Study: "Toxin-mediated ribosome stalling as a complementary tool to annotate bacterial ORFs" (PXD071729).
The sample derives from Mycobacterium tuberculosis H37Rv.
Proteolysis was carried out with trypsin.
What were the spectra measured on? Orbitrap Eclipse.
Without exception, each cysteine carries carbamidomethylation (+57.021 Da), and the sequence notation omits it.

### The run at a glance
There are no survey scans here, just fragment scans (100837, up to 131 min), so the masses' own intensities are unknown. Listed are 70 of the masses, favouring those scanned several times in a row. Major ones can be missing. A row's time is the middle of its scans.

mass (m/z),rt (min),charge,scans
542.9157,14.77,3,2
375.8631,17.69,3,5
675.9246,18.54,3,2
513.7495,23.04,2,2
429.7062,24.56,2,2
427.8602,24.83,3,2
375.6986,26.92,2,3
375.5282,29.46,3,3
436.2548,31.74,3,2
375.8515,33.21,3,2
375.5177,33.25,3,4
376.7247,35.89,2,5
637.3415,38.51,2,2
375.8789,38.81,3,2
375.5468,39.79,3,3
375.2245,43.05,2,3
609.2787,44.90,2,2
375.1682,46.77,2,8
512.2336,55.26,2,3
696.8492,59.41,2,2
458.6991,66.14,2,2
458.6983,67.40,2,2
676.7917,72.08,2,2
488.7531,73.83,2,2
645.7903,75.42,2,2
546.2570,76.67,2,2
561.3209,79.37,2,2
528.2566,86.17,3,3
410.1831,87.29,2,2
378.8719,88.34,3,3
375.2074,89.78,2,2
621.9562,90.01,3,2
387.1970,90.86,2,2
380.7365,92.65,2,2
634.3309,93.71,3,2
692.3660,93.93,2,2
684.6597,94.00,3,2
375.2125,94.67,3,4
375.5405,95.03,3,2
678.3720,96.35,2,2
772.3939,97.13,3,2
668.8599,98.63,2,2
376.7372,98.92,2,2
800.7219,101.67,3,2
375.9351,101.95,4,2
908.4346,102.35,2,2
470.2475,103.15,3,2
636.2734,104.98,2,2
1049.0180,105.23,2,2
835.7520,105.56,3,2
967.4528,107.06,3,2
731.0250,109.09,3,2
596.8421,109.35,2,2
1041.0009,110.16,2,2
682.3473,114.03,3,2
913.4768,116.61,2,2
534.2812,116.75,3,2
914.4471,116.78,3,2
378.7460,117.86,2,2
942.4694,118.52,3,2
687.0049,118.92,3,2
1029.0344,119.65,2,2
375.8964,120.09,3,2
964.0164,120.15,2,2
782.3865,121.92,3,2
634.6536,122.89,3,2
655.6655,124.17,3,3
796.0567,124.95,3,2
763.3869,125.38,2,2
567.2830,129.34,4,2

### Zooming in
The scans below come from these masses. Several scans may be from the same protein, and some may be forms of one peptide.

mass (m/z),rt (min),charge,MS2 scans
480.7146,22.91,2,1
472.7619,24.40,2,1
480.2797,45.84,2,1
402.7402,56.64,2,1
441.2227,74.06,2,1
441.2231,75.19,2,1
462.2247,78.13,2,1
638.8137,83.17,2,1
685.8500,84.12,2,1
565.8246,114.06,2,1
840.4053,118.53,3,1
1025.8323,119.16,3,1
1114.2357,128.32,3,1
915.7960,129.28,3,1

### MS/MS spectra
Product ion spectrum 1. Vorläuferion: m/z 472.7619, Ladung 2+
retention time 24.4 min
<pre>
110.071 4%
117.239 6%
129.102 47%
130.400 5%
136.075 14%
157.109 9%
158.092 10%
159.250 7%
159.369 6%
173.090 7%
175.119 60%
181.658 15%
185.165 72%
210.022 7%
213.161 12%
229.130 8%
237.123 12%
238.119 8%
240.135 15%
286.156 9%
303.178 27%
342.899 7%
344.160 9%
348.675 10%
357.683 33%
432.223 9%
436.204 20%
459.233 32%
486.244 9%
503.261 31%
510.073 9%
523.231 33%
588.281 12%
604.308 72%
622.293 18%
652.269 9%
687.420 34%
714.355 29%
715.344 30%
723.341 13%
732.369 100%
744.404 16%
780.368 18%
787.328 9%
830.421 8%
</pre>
Suggested sequence: VLQTAEQR 0.99
Peak labels:
y1-H2O	157.109
y1-NH3	158.092
y1	175.119
a2	185.165
b2	213.161
y2-NH3	286.156
y2	303.178
y6-H2O^2+	357.683
y3	432.223
y4	503.261
y5	604.308
y6-H2O	714.355
y6-NH3	715.344
y6	732.369

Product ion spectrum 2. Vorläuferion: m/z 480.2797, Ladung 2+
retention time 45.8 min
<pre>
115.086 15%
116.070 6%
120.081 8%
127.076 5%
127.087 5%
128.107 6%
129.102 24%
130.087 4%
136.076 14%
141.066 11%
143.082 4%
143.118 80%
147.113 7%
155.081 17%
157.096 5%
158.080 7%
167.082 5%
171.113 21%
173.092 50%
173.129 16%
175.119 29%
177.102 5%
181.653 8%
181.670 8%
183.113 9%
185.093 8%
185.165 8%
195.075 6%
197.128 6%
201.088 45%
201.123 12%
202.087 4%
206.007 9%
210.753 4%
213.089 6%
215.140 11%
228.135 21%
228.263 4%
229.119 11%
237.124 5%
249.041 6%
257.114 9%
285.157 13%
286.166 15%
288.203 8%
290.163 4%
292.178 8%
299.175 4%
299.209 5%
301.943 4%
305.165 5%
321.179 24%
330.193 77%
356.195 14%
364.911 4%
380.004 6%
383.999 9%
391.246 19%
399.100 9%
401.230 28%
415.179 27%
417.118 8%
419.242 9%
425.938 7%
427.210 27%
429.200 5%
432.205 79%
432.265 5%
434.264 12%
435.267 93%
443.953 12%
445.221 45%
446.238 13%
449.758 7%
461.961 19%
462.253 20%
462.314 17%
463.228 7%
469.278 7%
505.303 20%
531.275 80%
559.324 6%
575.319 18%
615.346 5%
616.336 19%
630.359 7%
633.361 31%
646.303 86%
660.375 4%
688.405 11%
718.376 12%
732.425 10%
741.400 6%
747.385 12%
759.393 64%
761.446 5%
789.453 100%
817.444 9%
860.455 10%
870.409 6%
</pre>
Suggested sequence: AVGVQALSSK 0.99
Peak labels:
y1-H2O	129.102
y1-NH3	130.087
a2	143.118
y1	147.113
b2	171.113
b3	228.135
GVQ internal	285.157
VQA internal	299.175
y3	321.179
GVQA internal	356.195
y4	434.264
y5	505.303
y6-H2O	615.346
y6-NH3	616.336
y6	633.361
y7	732.425
y8	789.453
Looks chimeric with: AEIDVPCR [z=2] - y1 175.119, b2 201.088, b4 429.200, y3 432.205, y4 531.275, y5 646.303

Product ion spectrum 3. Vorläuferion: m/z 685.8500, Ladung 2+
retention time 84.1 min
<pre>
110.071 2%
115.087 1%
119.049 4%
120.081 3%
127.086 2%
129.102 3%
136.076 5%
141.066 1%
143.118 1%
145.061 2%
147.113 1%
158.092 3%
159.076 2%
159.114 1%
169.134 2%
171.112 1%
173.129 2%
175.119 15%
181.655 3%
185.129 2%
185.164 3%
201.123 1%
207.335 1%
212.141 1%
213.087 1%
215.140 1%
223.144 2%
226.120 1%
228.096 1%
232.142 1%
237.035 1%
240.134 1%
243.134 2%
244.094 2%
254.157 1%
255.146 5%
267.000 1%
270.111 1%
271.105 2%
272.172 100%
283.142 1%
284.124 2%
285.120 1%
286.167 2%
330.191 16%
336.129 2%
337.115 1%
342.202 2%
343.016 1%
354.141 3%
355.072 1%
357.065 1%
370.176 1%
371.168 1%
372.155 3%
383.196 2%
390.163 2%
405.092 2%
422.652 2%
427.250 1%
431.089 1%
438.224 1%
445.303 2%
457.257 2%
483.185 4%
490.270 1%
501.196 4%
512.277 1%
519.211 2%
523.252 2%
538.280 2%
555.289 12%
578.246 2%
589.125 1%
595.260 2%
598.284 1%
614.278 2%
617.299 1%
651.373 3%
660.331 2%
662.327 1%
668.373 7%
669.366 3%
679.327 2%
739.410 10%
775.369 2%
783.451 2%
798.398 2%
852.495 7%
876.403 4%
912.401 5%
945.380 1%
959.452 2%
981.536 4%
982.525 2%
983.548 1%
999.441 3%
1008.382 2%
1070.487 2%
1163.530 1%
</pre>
Suggested sequence: SGSGTELALPADPR 0.99
Peak labels:
GT-H2O internal	141.066
b2	145.061
y1-NH3	158.092
GT internal	159.076
y1	175.119
LA internal	185.129
DP internal	213.087
EL-CO internal	215.140
EL internal	243.134
y2-NH3	255.146
b4-H2O	271.105
y2	272.172
PAD internal	284.124
y3-NH3	370.176
b5-H2O	372.155
b5	390.163
b6-H2O	501.196
y5	555.289
b7-H2O	614.278
y6	668.373
y7	739.410
b9-H2O	798.398
y8	852.495
y9	981.536

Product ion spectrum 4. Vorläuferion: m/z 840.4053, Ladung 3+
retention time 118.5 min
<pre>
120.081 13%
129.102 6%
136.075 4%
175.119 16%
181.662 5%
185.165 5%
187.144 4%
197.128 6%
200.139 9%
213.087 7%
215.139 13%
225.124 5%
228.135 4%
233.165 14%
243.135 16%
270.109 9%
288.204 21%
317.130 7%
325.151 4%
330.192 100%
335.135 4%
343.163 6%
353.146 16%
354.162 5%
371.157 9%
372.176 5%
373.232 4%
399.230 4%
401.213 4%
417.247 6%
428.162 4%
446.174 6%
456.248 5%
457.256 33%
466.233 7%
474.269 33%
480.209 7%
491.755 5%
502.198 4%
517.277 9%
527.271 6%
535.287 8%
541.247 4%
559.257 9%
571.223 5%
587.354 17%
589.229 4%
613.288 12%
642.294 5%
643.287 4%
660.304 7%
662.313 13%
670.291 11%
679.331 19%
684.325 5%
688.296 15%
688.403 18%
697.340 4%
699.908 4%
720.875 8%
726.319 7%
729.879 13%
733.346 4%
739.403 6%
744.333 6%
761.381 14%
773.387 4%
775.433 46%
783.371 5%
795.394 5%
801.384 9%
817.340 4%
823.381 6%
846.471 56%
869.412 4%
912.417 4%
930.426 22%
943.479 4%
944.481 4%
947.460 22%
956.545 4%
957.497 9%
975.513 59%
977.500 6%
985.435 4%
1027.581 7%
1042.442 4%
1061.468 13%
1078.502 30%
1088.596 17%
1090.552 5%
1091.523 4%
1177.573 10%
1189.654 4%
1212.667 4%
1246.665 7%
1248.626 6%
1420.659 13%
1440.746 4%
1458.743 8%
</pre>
Suggested sequence: ELECGVLEMPDGTLEASTLGEIR 0.99
Peak labels:
y1	175.119
PD internal	213.087
a2	215.139
b2-H2O	225.124
b2	243.135
PDG internal	270.109
y2	288.204
CGV internal	317.130
PDGT internal	371.157
b3	372.176
y3	417.247
ECGV internal	446.174
y4	474.269
b5-H2O	571.223
y5	587.354
b5	589.229
PDGTLE internal	613.288
a6	660.304
b6-H2O	670.291
b6	688.296
y6	688.403
y14-H2O^2+	720.875
y14^2+	729.879
a7	773.387
y7	775.433
b7-H2O	783.371
y15^2+	795.394
b7	801.384
y8	846.471
b8-H2O	912.417
b8	930.426
y9-H2O	957.497
y9	975.513
b9	1061.468
y10	1088.596
y11	1189.654
y12	1246.665
y14-H2O	1440.746
y14	1458.743

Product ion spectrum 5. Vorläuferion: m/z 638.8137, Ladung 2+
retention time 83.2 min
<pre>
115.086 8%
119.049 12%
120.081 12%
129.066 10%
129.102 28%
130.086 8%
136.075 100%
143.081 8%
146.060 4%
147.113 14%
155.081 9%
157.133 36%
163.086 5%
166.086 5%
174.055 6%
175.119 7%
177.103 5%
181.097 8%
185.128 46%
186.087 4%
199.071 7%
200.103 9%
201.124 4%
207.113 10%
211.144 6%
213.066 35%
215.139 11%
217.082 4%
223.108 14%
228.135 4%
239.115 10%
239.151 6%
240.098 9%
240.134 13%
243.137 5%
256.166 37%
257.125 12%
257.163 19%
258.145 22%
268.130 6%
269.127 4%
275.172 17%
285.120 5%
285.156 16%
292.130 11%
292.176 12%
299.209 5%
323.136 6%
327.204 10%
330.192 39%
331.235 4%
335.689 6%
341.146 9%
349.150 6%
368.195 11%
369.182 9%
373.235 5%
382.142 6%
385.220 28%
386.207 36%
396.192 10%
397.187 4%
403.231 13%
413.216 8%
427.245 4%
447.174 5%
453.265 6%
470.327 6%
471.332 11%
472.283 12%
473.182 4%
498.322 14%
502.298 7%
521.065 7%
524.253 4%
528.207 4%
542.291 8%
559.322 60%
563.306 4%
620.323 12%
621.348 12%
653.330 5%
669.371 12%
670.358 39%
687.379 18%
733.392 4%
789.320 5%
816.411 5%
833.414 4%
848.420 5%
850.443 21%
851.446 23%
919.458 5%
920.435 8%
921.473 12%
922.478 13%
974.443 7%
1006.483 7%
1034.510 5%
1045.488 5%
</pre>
Suggested sequence: AGAASADMAAELAK 0.90
Peak labels:
b2	129.066
y1-H2O	129.102
y1-NH3	130.086
y1	147.113
b3	200.103
y2-NH3	201.124
y3	331.235
y7	733.392
y8	848.420
y9	919.458
y10	1006.483

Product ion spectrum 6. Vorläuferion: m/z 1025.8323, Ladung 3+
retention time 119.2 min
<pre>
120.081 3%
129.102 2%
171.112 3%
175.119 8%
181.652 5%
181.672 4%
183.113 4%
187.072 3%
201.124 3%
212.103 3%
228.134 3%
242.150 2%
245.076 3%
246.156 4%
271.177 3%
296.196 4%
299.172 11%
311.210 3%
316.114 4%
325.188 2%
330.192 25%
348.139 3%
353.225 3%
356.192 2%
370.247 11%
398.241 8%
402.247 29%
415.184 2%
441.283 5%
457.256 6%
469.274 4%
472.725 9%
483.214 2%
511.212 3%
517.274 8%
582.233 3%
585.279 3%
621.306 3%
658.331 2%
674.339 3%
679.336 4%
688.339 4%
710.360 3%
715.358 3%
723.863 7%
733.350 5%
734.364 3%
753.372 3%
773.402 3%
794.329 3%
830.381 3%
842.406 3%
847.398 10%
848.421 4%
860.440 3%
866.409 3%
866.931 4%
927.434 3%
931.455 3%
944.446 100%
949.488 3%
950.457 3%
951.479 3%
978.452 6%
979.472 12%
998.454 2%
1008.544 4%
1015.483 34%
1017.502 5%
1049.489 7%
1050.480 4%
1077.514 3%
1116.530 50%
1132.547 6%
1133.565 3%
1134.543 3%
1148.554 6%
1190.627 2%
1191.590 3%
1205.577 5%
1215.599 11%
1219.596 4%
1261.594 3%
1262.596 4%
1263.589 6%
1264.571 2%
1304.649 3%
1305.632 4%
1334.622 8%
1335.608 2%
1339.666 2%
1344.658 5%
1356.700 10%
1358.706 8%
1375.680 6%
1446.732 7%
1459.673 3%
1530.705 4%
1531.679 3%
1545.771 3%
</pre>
Suggested sequence: AGLGVAMGNAHPDALAVADEVTAPNSEDGVAR 0.99
Peak labels:
GL internal	171.112
y1	175.119
VT-H2O internal	183.113
DA internal	187.072
VT internal	201.124
PN internal	212.103
GLG internal	228.134
b3	242.150
DE internal	245.076
y2	246.156
a4	271.177
b4	299.172
ADE internal	316.114
a5	370.247
b5	398.241
y4	402.247
VADE internal	415.184
a6	441.283
b6	469.274
y9^2+	472.725
y5	517.274
b15-H2O^2+	679.336
b15^2+	688.339
b16^2+	723.863
y7	733.350
b9-H2O	753.372
b17^2+	773.402
y8	847.398
y9	944.446
a11	951.479
b11	979.472
y10-NH3	998.454
y10	1015.483
y11	1116.530
y12	1215.599
b14	1262.596
b14 M+1	1263.589
b15	1375.680
y14	1459.673
y15	1530.705

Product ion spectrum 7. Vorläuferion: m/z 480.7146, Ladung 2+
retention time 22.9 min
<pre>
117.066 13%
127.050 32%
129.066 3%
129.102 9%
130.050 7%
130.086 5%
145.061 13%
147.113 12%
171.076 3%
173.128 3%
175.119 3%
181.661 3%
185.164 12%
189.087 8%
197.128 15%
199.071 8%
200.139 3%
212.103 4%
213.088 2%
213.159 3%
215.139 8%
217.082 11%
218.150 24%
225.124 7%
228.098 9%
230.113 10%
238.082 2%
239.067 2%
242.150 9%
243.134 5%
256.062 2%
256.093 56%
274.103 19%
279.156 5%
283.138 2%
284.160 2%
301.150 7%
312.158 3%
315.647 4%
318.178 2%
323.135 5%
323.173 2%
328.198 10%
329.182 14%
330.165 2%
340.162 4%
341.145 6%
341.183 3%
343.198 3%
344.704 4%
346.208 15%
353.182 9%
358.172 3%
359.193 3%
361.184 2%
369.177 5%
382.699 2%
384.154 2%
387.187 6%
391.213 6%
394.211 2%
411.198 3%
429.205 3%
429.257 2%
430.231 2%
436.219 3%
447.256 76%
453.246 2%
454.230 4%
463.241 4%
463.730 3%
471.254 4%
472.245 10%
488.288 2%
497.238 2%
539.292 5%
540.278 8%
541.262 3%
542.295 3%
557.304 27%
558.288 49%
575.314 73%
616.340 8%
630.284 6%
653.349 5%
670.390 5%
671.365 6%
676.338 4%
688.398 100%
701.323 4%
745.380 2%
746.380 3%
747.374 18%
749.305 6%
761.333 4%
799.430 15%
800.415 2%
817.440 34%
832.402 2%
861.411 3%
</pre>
Suggested sequence: QMAPGDGER 0.90
Peak labels:
y1	175.119
y6^2+	315.647
y3	361.184
y6	630.284
y7	701.323

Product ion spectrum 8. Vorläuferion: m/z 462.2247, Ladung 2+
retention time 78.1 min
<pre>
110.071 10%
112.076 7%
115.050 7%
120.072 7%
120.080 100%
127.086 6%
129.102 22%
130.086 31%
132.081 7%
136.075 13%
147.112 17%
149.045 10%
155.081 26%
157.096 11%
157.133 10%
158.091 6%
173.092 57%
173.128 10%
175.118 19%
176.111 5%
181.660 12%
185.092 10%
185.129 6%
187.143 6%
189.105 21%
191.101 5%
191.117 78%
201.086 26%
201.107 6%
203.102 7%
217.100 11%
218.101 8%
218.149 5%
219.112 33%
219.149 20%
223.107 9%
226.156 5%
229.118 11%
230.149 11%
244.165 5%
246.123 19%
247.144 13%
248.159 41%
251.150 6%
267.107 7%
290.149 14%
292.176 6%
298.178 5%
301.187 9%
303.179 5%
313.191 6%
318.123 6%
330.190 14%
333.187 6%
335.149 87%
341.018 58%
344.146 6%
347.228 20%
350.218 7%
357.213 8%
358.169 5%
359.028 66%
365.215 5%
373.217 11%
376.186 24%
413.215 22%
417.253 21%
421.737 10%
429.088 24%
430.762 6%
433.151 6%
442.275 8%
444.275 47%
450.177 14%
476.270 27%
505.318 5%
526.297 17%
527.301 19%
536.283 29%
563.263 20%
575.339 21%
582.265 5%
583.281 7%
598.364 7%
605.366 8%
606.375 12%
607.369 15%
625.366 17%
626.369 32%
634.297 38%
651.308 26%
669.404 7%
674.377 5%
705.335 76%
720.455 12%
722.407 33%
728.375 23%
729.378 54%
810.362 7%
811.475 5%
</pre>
Suggested sequence: AFAAIDCR 0.99
Peak labels:
imm F	120.080
y1-NH3	158.091
y1	175.118
a2	191.117
b2	219.112
b3	290.149
y2-NH3	318.123
y2	335.149
y3-NH3	433.151
y3	450.177
y4	563.263
y5	634.297
y6	705.335
Looks chimeric with: LAAAGVAVPR [z=2] - b2 185.129, y4 442.275, y6 598.364, y7 669.404, y9 811.475

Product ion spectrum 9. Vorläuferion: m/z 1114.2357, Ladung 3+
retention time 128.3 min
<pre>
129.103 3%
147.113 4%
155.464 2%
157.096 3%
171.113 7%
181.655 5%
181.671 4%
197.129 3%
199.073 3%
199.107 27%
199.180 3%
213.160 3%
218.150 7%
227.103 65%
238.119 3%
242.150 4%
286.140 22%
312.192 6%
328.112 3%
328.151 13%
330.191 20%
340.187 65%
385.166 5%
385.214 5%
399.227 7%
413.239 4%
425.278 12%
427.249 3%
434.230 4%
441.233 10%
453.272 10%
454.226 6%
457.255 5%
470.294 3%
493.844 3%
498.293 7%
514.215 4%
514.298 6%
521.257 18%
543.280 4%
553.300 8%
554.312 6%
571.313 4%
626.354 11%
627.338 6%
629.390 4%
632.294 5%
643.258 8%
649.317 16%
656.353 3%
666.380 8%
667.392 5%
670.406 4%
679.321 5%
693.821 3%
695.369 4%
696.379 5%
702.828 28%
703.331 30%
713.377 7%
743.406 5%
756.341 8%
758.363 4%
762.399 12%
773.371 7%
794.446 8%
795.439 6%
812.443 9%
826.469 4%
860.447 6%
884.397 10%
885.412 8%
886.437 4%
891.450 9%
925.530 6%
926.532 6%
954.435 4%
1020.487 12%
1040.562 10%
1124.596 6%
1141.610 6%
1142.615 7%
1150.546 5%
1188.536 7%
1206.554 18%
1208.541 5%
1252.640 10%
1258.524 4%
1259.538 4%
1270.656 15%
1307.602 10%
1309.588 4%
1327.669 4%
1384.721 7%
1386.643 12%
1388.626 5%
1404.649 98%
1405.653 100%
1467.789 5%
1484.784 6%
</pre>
Suggested sequence: VGEVLQSVLDTEITPELIPTGEEELQSSEAK 0.99
Peak labels:
a2	129.103
y1	147.113
b2	157.096
y2	218.150
b3	286.140
ITP internal	312.192
TPE internal	328.151
PEL internal	340.187
b4	385.214
GEVL internal	399.227
LIPT internal	425.278
y4	434.230
EITP internal	441.233
PELI internal	453.272
a5	470.294
b5	498.293
PTGEE internal	514.215
y5	521.257
b6	626.354
y6-NH3	632.294
PTGEEE internal	643.258
y6	649.317
y13-H2O^2+	693.821
b7-H2O	695.369
y13^2+	702.828
y13^2+ M+1	703.331
b7	713.377
y7	762.399
b8-H2O	794.446
b8	812.443
y8	891.450
b9	925.530
b9 M+1	926.532
y9	1020.487
b10	1040.562
b11-NH3	1124.596
b11	1141.610
b11 M+1	1142.615
y11-H2O	1188.536
y11	1206.554
b12-H2O	1252.640
b12	1270.656
y12	1307.602
y13-H2O	1386.643
y13	1404.649
y13 M+1	1405.653
b14	1484.784

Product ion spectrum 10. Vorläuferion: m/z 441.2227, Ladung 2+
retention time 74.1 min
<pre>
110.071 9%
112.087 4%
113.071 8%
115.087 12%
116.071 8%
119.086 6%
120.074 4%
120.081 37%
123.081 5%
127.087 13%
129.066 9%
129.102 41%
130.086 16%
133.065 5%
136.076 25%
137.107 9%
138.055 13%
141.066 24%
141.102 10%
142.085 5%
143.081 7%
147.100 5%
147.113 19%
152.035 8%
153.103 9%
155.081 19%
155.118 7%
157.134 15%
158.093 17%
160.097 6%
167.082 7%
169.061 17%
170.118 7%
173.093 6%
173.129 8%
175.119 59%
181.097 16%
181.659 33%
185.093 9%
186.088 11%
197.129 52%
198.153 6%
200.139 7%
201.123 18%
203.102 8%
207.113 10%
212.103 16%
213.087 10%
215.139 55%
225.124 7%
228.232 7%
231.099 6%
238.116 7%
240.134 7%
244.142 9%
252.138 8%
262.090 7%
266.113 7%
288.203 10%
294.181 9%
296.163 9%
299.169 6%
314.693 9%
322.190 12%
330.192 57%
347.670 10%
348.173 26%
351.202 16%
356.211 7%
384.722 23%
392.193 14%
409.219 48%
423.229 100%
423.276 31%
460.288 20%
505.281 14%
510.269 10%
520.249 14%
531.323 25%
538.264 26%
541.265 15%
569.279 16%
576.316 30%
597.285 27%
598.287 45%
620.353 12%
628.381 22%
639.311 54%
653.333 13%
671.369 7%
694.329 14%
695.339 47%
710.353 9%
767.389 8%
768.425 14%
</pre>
Suggested sequence: ELTESFR 0.98
Peak labels:
imm R-NH3	112.087
imm F	120.081
y1-NH3	158.093
y1	175.119
a2	215.139
b2-H2O	225.124
y2	322.190
y3-NH3	392.193
y3	409.219
y4-H2O	520.249
y4	538.264
y5	639.311

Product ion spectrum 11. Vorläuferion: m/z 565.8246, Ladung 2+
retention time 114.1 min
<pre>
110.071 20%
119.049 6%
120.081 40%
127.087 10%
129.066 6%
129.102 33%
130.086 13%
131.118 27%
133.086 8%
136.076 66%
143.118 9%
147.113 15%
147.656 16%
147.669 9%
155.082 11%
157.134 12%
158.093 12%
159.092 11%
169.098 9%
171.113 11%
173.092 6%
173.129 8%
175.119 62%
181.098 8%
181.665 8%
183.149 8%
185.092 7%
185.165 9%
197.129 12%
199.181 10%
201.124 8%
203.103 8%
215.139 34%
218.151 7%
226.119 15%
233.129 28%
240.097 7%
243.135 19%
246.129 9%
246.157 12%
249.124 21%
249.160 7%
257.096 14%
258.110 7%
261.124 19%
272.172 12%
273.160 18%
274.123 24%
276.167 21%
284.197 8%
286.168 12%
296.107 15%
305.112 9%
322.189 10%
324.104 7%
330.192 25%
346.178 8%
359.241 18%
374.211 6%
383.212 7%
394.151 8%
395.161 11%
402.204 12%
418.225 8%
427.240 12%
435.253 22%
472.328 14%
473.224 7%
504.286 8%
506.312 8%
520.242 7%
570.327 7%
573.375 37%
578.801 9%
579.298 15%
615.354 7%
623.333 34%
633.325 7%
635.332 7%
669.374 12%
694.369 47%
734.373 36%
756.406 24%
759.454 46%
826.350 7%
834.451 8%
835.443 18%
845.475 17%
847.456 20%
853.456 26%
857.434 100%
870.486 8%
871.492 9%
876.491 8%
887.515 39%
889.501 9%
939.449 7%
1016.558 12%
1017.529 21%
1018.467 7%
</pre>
Suggested sequence: LGLLTEIDTR 0.90
Peak labels:
a2	143.118
y1-NH3	158.093
b2	171.113
y1	175.119
y2	276.167
b3	284.197
y4	504.286
y5	633.325
y6	734.373
y7	847.456
Looks chimeric with: LEQWTLLAR [z=2] - b2 243.135, y2 246.157, y3 359.241, y4 472.328, y5 573.375, y6 759.454, y7 887.515, y8 1016.558

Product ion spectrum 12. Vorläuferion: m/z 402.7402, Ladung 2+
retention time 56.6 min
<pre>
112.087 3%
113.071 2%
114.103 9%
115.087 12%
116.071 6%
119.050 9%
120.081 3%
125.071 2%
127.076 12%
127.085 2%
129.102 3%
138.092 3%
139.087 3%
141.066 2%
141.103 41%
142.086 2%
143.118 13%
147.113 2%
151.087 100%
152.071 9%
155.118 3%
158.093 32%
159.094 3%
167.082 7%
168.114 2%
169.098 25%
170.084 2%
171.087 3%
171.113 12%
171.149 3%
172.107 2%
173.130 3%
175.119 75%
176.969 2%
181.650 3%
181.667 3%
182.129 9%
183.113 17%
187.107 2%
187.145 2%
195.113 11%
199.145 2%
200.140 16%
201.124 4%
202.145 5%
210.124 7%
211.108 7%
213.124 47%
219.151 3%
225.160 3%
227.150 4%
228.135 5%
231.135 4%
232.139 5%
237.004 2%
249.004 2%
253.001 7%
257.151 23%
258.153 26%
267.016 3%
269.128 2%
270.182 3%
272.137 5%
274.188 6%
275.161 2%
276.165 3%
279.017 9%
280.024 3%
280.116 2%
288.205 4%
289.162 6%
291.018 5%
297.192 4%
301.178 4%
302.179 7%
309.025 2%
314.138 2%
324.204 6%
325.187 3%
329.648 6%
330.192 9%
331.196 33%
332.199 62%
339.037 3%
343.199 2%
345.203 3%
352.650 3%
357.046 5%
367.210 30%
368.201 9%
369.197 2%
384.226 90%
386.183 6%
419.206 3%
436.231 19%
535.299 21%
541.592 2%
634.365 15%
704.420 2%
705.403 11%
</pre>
Suggested sequence: VAVVFGGR 0.99
Peak labels:
imm R-NH3	112.087
imm F	120.081
a2	143.118
y1-NH3	158.093
y1-NH3 M+1	159.094
b2	171.113
y1	175.119
y2	232.139
b3	270.182
y3-NH3	272.137
y3	289.162
y4-NH3	419.206
y4	436.231
y5	535.299
y6	634.365
y7	705.403

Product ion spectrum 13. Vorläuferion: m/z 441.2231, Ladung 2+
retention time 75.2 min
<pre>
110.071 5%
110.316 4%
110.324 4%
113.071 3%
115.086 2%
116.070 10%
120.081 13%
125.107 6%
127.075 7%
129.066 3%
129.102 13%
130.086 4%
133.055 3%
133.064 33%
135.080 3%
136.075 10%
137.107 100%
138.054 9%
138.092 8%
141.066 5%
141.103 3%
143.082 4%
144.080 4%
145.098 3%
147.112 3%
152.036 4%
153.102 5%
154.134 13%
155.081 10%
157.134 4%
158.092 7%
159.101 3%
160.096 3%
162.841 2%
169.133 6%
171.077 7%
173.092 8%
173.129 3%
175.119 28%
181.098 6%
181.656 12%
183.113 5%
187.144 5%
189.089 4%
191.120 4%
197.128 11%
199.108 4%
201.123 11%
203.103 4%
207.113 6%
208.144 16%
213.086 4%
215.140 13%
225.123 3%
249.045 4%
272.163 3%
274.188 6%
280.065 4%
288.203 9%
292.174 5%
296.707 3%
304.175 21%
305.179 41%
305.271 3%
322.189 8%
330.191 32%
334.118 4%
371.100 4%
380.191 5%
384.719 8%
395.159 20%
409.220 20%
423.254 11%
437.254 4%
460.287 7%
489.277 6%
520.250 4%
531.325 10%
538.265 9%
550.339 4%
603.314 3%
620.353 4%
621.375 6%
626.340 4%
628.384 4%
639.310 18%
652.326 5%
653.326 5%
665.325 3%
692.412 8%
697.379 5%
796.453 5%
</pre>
The same precursor as scan 10. Recurring here: scan 10's y1, y2, y3, y4 and y5.
Suggested sequence: ELTESFR 0.99
Peak labels:
imm F	120.081
y1-NH3	158.092
y1	175.119
a2	215.140
b2-H2O	225.123
y2-H2O	304.175
y2	322.189
y3	409.220
y4-H2O	520.250
y4	538.265
y5	639.310

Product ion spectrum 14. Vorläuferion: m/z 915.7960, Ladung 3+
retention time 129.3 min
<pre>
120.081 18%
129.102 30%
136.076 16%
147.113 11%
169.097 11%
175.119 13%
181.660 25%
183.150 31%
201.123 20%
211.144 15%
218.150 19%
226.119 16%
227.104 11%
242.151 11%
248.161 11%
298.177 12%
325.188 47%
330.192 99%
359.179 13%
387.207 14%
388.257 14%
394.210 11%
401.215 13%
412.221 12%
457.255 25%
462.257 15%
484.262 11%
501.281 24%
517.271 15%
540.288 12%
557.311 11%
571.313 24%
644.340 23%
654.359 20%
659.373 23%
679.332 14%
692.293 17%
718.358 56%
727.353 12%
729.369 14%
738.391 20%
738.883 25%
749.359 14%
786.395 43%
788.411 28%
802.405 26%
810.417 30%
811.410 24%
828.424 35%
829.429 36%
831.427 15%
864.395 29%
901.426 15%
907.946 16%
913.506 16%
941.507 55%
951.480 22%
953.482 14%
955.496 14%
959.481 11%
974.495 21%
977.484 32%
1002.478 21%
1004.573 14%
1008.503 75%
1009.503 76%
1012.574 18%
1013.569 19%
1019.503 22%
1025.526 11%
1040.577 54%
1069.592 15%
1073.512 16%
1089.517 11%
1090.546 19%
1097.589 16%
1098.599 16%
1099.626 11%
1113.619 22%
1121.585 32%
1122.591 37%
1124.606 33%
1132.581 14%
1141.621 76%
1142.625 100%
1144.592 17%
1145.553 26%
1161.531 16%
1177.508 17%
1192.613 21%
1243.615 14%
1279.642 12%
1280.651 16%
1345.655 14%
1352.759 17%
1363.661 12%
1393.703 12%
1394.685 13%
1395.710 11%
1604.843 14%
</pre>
Suggested sequence: MKPTVPALVACDVDGTLLDDGETVTK 0.90
Peak labels:
y1-H2O	129.102
y1	147.113
y2	248.161
b5-NH3	540.288
b5	557.311
b6	654.359
y7	749.359
b16^2+	828.424
y8	864.395
b18^2+	941.507
y9-H2O	959.481
y9	977.484
y19-NH3^2+	1002.478
y10	1090.546
y22^2+	1144.592
y24^2+	1243.615
y13-H2O	1345.655
y13	1363.661
Looks chimeric with: RLAESSPSIVTPLNSAIGYEEAAAVAK [z=3] - y2 218.150, y4 388.257, b6 644.340, y7 659.373, y8 788.411, y9 951.480, y10 1008.503, b10 1040.577, y11 1121.585, b11 1141.621, y14 1393.703

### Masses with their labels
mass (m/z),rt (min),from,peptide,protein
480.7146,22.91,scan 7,QMAPGDGER,nadE
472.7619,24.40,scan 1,VLQTAEQR,Rv1278
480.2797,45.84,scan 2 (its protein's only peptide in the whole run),AVGVQALSSK,Rv0802c (rests on one peptide)
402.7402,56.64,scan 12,VAVVFGGR,ddl
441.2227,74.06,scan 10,ELTESFR,nadE
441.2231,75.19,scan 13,ELTESFR,nadE
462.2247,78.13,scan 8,AFAAIDCR,ddl
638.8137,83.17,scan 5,AGAASADMAAELAK,Conserved protein (O07810)
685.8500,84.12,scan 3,SGSGTELALPADPR,ddl
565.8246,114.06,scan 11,LGLLTEIDTR,Rv1278
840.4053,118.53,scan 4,ELECGVLEMPDGTLEASTLGEIR,ddl
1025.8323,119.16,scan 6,AGLGVAMGNAHPDALAVADEVTAPNSEDGVAR,Conserved protein (O07810)
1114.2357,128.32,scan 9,VGEVLQSVLDTEITPELIPTGEEELQSSEAK,nadE
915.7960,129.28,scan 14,MKPTVPALVACDVDGTLLDDGETVTK,Conserved protein (O07810)

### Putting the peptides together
- Scans 1 and 11: 2 peptides of Uncharacterized protein Rv1278 (Rv1278, P9WM41). These scans cover residues 289-298 and 638-645 of its 875 residues.
- Scans 3, 4, 8 and 12: 4 peptides of D-alanine--D-alanine ligase (ddl, P9WP31). These scans cover residues 13-20, 78-91, 237-259 and 305-312 of its 373 residues.
- Scans 5, 6 and 14: 3 peptides of Conserved protein (Rv3813c, O07810). These scans cover residues 1-26, 162-175 and 235-266 of its 273 residues.
- Scans 7, 9, 10 and 13: 3 peptides of Glutamine-dependent NAD(+) synthetase (nadE, P9WJJ3). These scans cover residues 135-143, 298-304 and 530-560 of its 679 residues.